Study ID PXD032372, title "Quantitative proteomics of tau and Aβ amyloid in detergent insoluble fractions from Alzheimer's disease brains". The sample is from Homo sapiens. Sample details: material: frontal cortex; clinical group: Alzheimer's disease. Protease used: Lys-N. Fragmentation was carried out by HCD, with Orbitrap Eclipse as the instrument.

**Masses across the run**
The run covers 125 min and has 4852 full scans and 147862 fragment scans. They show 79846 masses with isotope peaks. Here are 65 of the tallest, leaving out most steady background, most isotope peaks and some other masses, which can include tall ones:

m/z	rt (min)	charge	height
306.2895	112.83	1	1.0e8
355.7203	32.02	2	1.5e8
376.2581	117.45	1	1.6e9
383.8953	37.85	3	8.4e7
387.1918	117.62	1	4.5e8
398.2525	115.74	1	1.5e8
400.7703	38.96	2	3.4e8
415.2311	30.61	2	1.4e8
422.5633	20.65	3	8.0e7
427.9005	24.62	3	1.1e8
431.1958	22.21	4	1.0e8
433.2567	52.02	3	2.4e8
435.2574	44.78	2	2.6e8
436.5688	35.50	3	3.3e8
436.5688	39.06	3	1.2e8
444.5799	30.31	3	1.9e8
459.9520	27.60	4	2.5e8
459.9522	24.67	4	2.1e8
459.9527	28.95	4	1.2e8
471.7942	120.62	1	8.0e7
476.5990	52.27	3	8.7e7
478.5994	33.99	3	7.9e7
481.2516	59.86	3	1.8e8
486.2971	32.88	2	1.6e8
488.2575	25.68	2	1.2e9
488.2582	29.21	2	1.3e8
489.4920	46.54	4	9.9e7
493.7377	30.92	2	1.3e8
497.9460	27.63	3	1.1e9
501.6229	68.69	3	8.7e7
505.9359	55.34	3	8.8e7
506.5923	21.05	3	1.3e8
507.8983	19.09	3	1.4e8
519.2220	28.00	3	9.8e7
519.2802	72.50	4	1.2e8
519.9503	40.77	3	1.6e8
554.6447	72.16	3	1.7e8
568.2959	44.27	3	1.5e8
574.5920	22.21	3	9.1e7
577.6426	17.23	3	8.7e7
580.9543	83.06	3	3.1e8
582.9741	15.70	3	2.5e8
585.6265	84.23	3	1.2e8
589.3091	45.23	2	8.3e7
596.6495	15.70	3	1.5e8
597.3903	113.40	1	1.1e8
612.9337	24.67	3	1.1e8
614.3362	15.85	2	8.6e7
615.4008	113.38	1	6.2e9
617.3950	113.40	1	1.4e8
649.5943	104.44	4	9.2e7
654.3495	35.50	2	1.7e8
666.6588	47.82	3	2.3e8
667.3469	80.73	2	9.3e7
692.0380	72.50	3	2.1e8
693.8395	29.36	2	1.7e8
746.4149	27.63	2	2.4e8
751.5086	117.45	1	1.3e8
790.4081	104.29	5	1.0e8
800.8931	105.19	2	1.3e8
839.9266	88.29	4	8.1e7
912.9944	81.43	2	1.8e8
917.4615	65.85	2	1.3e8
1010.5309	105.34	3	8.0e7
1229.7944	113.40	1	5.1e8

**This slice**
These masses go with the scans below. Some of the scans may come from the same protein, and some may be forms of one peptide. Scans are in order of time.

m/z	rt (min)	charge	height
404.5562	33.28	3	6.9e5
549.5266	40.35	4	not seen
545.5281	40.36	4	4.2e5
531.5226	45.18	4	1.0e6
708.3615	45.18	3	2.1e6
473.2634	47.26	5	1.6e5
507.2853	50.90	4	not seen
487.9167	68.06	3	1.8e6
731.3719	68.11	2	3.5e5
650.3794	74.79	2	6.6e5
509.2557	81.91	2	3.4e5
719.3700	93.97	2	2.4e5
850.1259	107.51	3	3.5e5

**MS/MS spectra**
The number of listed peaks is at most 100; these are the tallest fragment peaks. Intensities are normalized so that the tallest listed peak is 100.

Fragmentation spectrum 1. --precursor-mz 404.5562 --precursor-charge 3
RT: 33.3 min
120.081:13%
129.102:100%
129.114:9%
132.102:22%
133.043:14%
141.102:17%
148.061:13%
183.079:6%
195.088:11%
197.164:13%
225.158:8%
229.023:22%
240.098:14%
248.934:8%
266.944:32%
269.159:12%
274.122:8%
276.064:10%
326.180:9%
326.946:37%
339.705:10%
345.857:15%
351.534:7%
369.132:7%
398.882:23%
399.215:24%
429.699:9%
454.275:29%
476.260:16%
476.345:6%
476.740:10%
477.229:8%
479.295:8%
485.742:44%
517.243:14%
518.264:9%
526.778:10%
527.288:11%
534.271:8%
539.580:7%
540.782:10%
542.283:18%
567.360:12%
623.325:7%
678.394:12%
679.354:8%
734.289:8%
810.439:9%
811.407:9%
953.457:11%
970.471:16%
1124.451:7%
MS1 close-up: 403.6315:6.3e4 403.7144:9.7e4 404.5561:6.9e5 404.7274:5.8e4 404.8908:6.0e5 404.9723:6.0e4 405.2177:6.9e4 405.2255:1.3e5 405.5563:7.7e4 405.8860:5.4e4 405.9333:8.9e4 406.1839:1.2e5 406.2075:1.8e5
Putative IDs:
1. KIC(cam)DQLKGHL, 99%
Source protein: Glycerol-3-phosphate dehydrogenase [NAD(+)], cytoplasmic (GPD1, P21695)
Interpreted peaks: 485.742 is y8^2 | 454.275 is y4 | 399.215 is p-NH3^3 13C | 398.882 is p-NH3^3 | 132.102 is y1 | 542.283 is y9^2 | 970.471 is y8 | 133.043 is immonium C(cam) | 517.243 is b4 | 567.360 is y5 | 678.394 is y6-NH3 | 269.159 is y2 | 953.457 is y8-NH3 | 476.740 is y8-H2O^2 | 339.705 is y6-NH3^2 | 540.782 is b9^2 | 326.180 is y3 | 810.439 is y7 | 477.229 is y8-NH3^2 | 225.158 is b2-NH3

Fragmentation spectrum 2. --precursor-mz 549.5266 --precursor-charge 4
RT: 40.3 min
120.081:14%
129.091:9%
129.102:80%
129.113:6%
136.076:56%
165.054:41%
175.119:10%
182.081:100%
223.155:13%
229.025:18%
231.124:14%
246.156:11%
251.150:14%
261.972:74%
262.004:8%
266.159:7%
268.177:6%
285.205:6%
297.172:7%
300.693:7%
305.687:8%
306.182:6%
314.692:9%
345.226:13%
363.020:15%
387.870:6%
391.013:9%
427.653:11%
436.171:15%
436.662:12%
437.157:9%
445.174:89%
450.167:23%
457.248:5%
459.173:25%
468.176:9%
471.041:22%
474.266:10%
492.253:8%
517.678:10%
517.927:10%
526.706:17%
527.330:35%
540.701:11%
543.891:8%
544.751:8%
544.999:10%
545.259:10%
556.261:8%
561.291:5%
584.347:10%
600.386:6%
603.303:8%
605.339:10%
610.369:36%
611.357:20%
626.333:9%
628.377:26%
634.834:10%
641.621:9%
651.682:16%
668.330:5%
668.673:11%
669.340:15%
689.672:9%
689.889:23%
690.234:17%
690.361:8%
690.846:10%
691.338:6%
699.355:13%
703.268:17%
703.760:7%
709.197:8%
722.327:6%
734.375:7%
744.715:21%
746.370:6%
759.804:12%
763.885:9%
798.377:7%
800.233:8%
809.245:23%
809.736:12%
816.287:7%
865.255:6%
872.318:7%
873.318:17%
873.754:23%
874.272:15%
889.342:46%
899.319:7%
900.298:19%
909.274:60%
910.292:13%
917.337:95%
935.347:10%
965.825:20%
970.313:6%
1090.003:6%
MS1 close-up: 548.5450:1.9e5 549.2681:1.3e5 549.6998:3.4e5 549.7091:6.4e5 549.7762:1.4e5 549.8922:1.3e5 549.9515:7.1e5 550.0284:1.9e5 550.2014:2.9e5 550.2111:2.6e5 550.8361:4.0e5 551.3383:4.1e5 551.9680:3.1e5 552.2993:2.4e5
Putative IDs:
1. KIRETGERPSNEEIM(ox)RFS, 90%
Source protein: Mitochondrial proton/calcium exchanger protein (LETM1, O95202)
Interpreted peaks: 610.369 is b5-H2O | 527.330 is b4 | 628.377 is b5 | 611.357 is b5-NH3 | 669.340 is y5 | 120.081 is immonium F | 699.355 is b12^2 | 634.834 is b11^2 | 605.339 is y5-CH4SO | 690.846 is b12-NH3^2 | 763.885 is b13^2 | 314.692 is b5^2 | 689.672 is y17^3 | 626.333 is b11-NH3^2 | 556.261 is y4 | 690.361 is b12-H2O^2 | 305.687 is b5-H2O^2 | 798.377 is y6 | 129.113 is immonium R | 600.386 is a5 | 306.182 is b5-NH3^2 | 691.338 is y11^2

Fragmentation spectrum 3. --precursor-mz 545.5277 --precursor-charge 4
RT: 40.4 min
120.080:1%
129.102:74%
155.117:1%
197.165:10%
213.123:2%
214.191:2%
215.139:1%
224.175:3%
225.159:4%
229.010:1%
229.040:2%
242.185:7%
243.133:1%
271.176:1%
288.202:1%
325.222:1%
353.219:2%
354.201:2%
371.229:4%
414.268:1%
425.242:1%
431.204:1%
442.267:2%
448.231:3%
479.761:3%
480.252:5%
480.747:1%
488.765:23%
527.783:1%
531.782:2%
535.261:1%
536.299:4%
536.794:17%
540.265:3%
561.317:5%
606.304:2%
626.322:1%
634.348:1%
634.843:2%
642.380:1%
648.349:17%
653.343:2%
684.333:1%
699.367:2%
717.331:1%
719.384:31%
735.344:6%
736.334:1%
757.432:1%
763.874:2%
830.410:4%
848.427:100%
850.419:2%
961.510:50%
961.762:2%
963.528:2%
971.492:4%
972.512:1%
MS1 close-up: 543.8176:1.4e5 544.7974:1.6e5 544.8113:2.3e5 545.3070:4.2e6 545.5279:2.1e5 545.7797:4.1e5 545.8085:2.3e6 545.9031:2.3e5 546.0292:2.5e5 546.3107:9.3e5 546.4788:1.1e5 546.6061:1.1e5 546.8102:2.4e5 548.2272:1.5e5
Relative to scan 2, the neutral mass is about 16.00 Da lighter. Shared peaks include scan 2's b11^2, b12^2 and b13^2. Shifted by that mass, divided by the ion's charge: that scan's y4 to 540.265, y5 to 653.343, y17^3 to 684.333.
Putative IDs:
1. KIRETGERPSNEEIMRFS, 90%
Source protein: Mitochondrial proton/calcium exchanger protein (LETM1, O95202)
Interpreted peaks: 242.185 is b2 | 225.159 is b2-NH3 | 540.265 is y4 | 224.175 is b2-H2O | 214.191 is a2 | 634.843 is b11^2 | 763.874 is b13^2 | 699.367 is b12^2 | 653.343 is y5 | 626.322 is b11-NH3^2 | 120.080 is immonium F | 684.333 is y17^3
Another precursor seems to contribute: KIEASLC(cam)RI [z=2] - 288.202 is y2 | 371.229 is b3 | 442.267 is b4 | 448.231 is y3 | 561.317 is y4 | 642.380 is b6 | 648.349 is y5 | 719.384 is y6 | 848.427 is y7 | 961.510 is y8

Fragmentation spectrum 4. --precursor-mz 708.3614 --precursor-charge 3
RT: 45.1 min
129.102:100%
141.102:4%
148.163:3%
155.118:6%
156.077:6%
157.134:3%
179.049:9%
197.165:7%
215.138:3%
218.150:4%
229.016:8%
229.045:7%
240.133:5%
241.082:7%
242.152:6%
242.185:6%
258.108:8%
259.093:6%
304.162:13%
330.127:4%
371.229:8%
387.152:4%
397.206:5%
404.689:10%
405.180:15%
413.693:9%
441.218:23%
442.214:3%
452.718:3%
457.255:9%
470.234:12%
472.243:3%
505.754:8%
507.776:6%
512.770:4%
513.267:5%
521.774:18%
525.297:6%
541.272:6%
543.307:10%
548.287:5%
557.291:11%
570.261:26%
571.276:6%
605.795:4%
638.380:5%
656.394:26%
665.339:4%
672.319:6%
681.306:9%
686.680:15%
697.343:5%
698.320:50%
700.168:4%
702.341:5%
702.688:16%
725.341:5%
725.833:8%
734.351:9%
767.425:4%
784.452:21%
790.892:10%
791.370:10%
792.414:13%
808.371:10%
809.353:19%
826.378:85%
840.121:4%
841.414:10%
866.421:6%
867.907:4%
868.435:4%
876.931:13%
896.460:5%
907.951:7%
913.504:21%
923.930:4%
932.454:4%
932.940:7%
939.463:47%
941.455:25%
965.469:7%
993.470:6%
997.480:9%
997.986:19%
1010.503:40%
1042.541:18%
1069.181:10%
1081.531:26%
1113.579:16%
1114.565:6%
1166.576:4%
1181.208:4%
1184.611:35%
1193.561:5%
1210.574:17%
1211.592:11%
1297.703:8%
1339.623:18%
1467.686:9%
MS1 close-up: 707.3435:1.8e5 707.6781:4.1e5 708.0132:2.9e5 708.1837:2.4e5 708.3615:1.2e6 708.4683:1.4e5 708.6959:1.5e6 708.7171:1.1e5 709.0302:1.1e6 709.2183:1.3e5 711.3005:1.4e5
Putative IDs:
1. KLEATLQEEAAIQQEHRE, 99%
Source protein: Mitochondrial proton/calcium exchanger protein (LETM1, O95202)
Interpreted peaks: 826.378 is y6 | 698.320 is y5 | 939.463 is y7 | 1010.503 is y8 | 1184.611 is b11 | 1081.531 is y9 | 656.394 is b6 | 570.261 is y4 | 941.455 is y16^2 | 441.218 is y3 | 913.504 is b8 | 784.452 is b7 | 997.986 is y17^2 | 809.353 is y6-NH3 | 1042.541 is b9 | 1339.623 is y11 | 521.774 is b9^2 | 1210.574 is y10 | 702.688 is p-NH3^3 | 1113.579 is b10 | 405.180 is y6-NH3^2 | 304.162 is y2 | 876.931 is y15^2 | 470.234 is y7^2 | 557.291 is b10^2 | 543.307 is b5 | 404.689 is y6-H2O^2 | 841.414 is y14^2 | 790.892 is y13^2 | 808.371 is y6-H2O | 734.351 is y12^2 | 457.255 is b8^2 | 681.306 is y5-NH3 | 1467.686 is y12 | 413.693 is y6^2 | 371.229 is b3 | 1297.703 is b12 | 725.833 is y12-NH3^2 | 258.108 is QE internal | 505.754 is y8^2 | 241.082 is EE-H2O internal | 932.940 is y16-NH3^2 | 525.297 is b5-H2O | 242.185 is b2 | 541.272 is y9^2 | 993.470 is y8-NH3 | 242.152 is LQ internal | 259.093 is EE internal | 548.287 is b10-H2O^2 | 725.341 is y12-H2O^2 | 638.380 is b6-H2O | 1193.561 is y10-NH3 | 513.267 is b9-NH3^2 | 896.460 is b8-NH3 | 932.454 is y16-H2O^2 | 605.795 is y10^2 | 867.907 is y15-H2O^2 | 767.425 is b7-NH3 | 512.770 is b9-H2O^2 | 387.152 is QEE internal | 330.127 is EEA internal | 215.138 is TL internal | 472.243 is TLQE internal

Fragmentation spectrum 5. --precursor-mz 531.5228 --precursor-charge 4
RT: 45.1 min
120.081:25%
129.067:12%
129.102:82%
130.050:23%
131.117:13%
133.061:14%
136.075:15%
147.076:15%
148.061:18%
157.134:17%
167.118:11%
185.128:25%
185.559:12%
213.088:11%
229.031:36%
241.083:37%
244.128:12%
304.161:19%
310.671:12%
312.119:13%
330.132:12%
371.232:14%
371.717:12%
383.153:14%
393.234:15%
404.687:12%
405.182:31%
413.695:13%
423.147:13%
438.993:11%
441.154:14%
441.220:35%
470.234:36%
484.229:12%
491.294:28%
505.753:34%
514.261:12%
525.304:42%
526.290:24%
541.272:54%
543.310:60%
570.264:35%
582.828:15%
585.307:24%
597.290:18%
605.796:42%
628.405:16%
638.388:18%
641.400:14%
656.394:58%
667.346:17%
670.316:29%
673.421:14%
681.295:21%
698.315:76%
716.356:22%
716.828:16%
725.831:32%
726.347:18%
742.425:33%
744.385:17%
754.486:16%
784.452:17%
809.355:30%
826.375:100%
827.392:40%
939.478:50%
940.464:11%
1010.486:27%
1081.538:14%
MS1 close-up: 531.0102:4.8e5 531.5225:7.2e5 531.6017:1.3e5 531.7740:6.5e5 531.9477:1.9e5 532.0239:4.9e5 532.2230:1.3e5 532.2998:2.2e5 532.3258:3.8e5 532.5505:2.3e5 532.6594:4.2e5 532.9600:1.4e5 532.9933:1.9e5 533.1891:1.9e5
The same neutral mass as scan 4, at another charge and at about the same time. Recurring here: scan 4's y6^2, y7, y7^2, y8, y8^2, y9, y9^2 and y10^2.
Putative IDs:
1. KLEATLQEEAAIQQEHRE, 99%
Source protein: Mitochondrial proton/calcium exchanger protein (LETM1, O95202)
Interpreted peaks: 826.375 is y6 | 698.315 is y5 | 543.310 is b5 | 656.394 is b6 | 541.272 is y9^2 | 939.478 is y7 | 605.796 is y10^2 | 525.304 is b5-H2O | 470.234 is y7^2 | 441.220 is y3 | 570.264 is y4 | 505.753 is y8^2 | 725.831 is y12-NH3^2 | 405.182 is y6-NH3^2 | 809.355 is y6-NH3 | 670.316 is y11^2 | 1010.486 is y8 | 185.128 is AI internal | 526.290 is b5-NH3 | 130.050 is y1-H2O | 681.295 is y5-NH3 | 304.161 is y2 | 597.290 is y10-NH3^2 | 148.061 is y1 | 638.388 is b6-H2O | 784.452 is b7 | 157.134 is AI-CO internal | 628.405 is a6 | 1081.538 is y9 | 371.232 is b3 | 413.695 is y6^2 | 312.119 is EEA-H2O internal | 404.687 is y6-H2O^2 | 330.132 is EEA internal

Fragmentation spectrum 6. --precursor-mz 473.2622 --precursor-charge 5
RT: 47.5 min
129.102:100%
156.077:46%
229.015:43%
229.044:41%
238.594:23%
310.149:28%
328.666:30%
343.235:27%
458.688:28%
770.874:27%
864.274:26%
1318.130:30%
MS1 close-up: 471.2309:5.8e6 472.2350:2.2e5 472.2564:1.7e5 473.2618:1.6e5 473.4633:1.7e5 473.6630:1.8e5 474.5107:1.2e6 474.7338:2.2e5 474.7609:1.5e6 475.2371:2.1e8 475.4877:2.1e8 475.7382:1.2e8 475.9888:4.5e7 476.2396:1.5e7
Putative IDs:
1. KKLTEIINTQHENVKYLPGH, 60%
2. other, 40%
Source protein: Glycerol-3-phosphate dehydrogenase [NAD(+)], cytoplasmic (GPD1, P21695), if the peptide is right
Interpreted peaks: 129.102 is b2^2 | 156.077 is y1 | 310.149 is y3 | 343.235 is KLT internal

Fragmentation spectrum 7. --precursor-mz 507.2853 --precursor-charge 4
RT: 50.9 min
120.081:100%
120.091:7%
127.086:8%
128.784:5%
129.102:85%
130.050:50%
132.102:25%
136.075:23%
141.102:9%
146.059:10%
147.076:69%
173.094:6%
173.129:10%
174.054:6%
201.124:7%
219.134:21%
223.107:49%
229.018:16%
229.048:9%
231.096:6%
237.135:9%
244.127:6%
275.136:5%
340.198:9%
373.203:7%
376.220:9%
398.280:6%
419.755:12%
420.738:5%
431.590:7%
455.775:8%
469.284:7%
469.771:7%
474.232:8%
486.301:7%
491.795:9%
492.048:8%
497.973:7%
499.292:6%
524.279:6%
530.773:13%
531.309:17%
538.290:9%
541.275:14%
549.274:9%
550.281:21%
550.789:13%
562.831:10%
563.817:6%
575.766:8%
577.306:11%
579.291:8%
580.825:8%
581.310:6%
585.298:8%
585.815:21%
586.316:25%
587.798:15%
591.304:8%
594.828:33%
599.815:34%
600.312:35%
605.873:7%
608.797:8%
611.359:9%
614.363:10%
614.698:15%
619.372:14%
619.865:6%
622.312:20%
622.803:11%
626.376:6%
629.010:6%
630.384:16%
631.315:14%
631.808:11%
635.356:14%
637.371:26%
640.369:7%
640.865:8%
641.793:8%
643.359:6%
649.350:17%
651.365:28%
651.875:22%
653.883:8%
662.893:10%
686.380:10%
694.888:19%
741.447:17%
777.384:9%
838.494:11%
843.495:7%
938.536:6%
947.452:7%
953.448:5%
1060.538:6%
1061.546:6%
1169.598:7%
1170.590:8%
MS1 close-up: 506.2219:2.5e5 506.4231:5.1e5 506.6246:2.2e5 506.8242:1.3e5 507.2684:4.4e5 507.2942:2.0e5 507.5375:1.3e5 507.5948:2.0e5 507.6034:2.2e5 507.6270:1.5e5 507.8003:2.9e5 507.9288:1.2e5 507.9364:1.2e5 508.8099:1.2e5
Putative IDs:
1. KKLEEGGPVYSPPAEVVVK, 90%
Source protein: Mitochondrial proton/calcium exchanger protein (LETM1, O95202)
Interpreted peaks: 129.102 is b2^2 | 594.828 is b11^2 | 586.316 is b11-H2O^2 13C | 136.075 is immonium Y | 585.815 is b11-H2O^2 | 741.447 is y7 | 419.755 is y8^2 | 838.494 is y8 | 173.129 is y3^2 | 469.771 is b9^2 | 626.376 is y6-H2O | 938.536 is b9

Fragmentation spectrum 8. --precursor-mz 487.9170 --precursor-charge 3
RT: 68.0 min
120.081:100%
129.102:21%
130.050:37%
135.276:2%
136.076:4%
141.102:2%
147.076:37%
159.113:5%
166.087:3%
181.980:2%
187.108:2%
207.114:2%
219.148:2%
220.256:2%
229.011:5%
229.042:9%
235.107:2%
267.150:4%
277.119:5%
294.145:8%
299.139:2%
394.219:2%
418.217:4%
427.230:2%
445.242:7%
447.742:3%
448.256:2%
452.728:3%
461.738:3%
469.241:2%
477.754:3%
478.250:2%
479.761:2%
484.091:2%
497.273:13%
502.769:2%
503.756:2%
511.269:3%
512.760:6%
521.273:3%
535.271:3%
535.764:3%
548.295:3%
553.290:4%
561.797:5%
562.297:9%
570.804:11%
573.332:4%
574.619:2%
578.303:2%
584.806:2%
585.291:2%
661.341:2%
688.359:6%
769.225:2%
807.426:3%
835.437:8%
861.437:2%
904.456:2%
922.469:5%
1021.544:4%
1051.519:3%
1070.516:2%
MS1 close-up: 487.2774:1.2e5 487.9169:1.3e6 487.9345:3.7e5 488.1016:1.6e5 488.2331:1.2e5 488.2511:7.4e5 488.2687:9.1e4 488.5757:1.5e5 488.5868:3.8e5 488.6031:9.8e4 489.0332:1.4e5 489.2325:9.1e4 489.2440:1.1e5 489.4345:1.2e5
Putative IDs:
1. KGSATKDFSVFFQ, 99%
Source protein: Mitochondrial proton/calcium exchanger protein (LETM1, O95202)
Interpreted peaks: 120.081 is immonium F | 147.076 is y1 | 130.050 is y1-NH3 | 294.145 is y2 | 835.437 is b8 | 445.242 is b5 | 688.359 is b7 | 277.119 is y2-NH3 | 922.469 is b9 | 159.113 is SV-CO internal | 573.332 is b6 | 1021.544 is b10 | 418.217 is b8^2 | 461.738 is b9^2 | 511.269 is b10^2 | 452.728 is b9-H2O^2 | 584.806 is b11^2 | 904.456 is b9-H2O | 427.230 is b5-H2O | 207.114 is FS-CO internal | 235.107 is FS internal | 187.108 is SV internal

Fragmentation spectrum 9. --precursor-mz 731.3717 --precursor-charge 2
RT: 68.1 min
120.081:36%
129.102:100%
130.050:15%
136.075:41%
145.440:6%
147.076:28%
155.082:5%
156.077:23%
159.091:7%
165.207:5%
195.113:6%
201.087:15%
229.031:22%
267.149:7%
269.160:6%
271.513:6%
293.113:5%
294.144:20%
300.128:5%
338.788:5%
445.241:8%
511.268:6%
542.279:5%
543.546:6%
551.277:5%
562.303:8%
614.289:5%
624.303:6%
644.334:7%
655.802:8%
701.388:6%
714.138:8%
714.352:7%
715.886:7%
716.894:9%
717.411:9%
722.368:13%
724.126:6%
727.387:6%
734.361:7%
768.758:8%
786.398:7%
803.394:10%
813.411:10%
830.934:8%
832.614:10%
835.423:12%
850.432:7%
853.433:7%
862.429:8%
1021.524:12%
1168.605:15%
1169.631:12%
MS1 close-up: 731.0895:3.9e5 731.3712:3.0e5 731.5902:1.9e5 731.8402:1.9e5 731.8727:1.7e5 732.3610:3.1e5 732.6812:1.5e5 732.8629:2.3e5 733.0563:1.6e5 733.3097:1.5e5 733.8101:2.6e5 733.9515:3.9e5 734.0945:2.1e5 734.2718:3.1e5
The same neutral mass as scan 8, in a different charge state and at about the same time. Shared peaks include that scan's b5, b8, b10, b10^2, y1 and y2.
Putative IDs:
1. KGSATKDFSVFFQ, 90%
Source protein: Mitochondrial proton/calcium exchanger protein (LETM1, O95202)
Interpreted peaks: 120.081 is immonium F | 147.076 is y1 | 294.144 is y2 | 130.050 is y1-NH3 | 1168.605 is b11 | 722.368 is p-H2O^2 | 1021.524 is b10 | 835.423 is b8 | 445.241 is b5 | 511.268 is b10^2

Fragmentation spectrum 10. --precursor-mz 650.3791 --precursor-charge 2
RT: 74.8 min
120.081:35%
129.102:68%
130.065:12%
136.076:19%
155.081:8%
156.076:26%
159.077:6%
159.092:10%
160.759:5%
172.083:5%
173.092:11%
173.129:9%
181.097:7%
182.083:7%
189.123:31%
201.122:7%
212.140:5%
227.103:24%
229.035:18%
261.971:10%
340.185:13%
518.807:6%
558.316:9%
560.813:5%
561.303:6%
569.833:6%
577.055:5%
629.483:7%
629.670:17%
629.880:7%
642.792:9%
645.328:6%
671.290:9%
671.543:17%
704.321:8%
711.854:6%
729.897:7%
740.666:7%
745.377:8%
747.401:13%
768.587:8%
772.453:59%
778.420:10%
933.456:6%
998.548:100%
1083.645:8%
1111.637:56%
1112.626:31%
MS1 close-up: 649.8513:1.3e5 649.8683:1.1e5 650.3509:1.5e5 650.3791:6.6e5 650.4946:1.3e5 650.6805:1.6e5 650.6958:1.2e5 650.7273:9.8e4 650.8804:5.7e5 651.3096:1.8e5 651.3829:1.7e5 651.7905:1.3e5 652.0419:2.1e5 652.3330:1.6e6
Putative IDs:
1. KSTLQTLPEIVA, 90%
Source protein: Mitochondrial proton/calcium exchanger protein (LETM1, O95202)
Interpreted peaks: 998.548 is b9 | 772.453 is b7 | 1111.637 is b10 | 189.123 is y2 | 340.185 is LPE internal | 558.316 is b5

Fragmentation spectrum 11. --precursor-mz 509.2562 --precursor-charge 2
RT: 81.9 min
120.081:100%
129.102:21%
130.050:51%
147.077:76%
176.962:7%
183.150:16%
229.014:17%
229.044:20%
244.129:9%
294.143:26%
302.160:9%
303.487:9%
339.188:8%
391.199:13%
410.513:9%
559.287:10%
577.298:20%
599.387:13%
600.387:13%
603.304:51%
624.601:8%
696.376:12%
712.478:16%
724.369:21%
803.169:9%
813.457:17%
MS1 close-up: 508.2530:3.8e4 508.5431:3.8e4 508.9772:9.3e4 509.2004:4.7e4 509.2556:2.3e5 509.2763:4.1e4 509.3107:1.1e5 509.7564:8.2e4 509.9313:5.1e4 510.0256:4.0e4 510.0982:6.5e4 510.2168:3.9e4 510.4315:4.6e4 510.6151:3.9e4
Compared with scan 9, this peptide measures about 444.23 Da lighter. Shared peaks include that scan's y1 and y2. Moved by the same mass: scan 9's b8 to 391.199 (b3 here), b10 to 577.298 (b5 here), b11 to 724.369 (b6 here).
Putative IDs:
1. KDFSVFFQ, 95%
Source protein: Mitochondrial proton/calcium exchanger protein (LETM1, O95202)
Interpreted peaks: 120.081 is immonium F | 147.077 is y1 | 130.050 is y1-NH3 | 294.143 is y2 | 724.369 is b6 | 577.298 is b5 | 391.199 is b3 | 696.376 is a6 | 559.287 is b5-H2O | 244.129 is b2

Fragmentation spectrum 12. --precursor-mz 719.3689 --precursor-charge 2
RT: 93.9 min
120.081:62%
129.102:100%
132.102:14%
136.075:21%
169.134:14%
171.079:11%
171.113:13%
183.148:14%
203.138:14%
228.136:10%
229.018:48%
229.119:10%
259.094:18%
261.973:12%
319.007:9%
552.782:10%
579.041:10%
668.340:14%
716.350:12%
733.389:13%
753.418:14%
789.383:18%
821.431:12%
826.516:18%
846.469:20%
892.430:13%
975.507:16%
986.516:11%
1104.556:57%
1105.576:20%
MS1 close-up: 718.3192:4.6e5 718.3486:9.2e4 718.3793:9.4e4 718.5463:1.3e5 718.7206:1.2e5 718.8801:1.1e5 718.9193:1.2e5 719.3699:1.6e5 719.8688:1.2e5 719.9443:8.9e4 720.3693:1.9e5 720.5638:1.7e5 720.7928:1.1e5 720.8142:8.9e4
Putative IDs:
1. KFLQDTIEEMAL, 99%
Source protein: Mitochondrial proton/calcium exchanger protein (LETM1, O95202)
Interpreted peaks: 120.081 is immonium F | 1104.556 is b9 | 846.469 is b7 | 975.507 is b8 | 203.138 is y2 | 132.102 is y1 | 733.389 is b6 | 716.350 is b6-NH3 | 552.782 is b9^2

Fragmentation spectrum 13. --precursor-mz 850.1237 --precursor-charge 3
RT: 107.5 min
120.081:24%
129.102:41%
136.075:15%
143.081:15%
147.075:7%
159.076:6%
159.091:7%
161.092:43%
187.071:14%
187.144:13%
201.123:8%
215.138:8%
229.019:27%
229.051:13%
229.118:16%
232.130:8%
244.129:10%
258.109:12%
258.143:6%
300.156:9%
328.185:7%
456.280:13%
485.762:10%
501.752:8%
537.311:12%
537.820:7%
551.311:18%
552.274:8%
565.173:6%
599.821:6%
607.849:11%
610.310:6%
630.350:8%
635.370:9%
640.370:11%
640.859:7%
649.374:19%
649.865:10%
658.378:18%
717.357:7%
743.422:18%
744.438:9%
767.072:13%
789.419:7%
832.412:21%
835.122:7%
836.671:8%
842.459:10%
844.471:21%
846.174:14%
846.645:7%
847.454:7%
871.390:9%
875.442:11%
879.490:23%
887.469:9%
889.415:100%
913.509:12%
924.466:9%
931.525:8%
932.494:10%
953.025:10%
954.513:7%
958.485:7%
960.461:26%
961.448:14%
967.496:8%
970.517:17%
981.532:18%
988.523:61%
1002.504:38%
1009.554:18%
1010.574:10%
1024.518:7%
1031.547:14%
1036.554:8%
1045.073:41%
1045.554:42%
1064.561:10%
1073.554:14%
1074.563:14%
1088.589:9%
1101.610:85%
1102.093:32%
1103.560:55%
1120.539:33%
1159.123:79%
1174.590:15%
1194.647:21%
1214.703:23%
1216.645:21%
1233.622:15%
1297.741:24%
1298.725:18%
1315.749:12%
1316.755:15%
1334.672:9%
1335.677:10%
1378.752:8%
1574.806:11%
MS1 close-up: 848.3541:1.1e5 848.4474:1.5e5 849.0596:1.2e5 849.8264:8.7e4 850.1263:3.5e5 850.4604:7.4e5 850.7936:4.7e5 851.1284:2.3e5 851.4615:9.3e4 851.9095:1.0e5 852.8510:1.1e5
Putative IDs:
1. KDLVSSLTSGLLTIGDRFGGALDAAA, 99%
Source protein: ATP-citrate synthase (ACLY, P53396)
Interpreted peaks: 1101.610 is b11 | 1159.123 is b23^2 | 988.523 is b10 | 161.092 is y2 | 1045.073 is b21^2 | 1120.539 is y12 | 120.081 is immonium F | 1297.741 is b13-H2O | 1214.703 is b12 | 844.471 is b8 | 1194.647 is b24^2 | 649.374 is b13-H2O^2 | 551.311 is b11^2 | 743.422 is b7 | 1009.554 is b20^2 | 1298.725 is b13-NH3 | 658.378 is b13^2 | 970.517 is b10-H2O | 229.118 is DL internal | 1233.622 is y13 | 143.081 is y2-H2O | 1316.755 is b13 13C | 187.071 is DA internal | 456.280 is b4 | 187.144 is LT-CO internal | 1315.749 is b13 | 258.109 is DAA internal | 913.509 is b9-H2O | 607.849 is b12^2 | 485.762 is b10-H2O^2 | 649.865 is b13-NH3^2 | 244.129 is b2 | 1335.677 is y14 13C | 300.156 is ALD internal | 1334.672 is y14 | 1036.554 is b21-NH3^2 | 201.123 is SL internal | 630.350 is b6 | 215.138 is LT internal | 931.525 is b9 | 232.130 is y3 | 328.185 is DLV internal | 159.076 is DA-CO internal | 258.143 is SGL internal

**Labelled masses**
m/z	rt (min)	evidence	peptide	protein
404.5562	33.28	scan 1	KIC(cam)DQLKGHL	GPD1
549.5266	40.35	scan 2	KIRETGERPSNEEIM(ox)RFS	LETM1
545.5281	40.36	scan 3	KIRETGERPSNEEIMRFS	LETM1
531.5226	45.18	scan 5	KLEATLQEEAAIQQEHRE	LETM1
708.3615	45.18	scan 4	KLEATLQEEAAIQQEHRE	LETM1
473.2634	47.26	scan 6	KKLTEIINTQHENVKYLPGH (uncertain)	GPD1, if the peptide is right
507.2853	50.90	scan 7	KKLEEGGPVYSPPAEVVVK	LETM1
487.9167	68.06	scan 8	KGSATKDFSVFFQ	LETM1
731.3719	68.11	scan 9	KGSATKDFSVFFQ	LETM1
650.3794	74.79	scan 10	KSTLQTLPEIVA	LETM1
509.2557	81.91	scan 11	KDFSVFFQ	LETM1
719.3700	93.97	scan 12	KFLQDTIEEMAL	LETM1
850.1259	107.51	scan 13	KDLVSSLTSGLLTIGDRFGGALDAAA	ACLY

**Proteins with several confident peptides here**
- Scans 2, 3, 4, 5, 7, 8, 9, 10, 11 and 12: 7 peptides of Mitochondrial proton/calcium exchanger protein (LETM1, O95202). These scans cover residues 132-150, 262-273, 279-309, 434-445 and 465-482 of its 739 residues.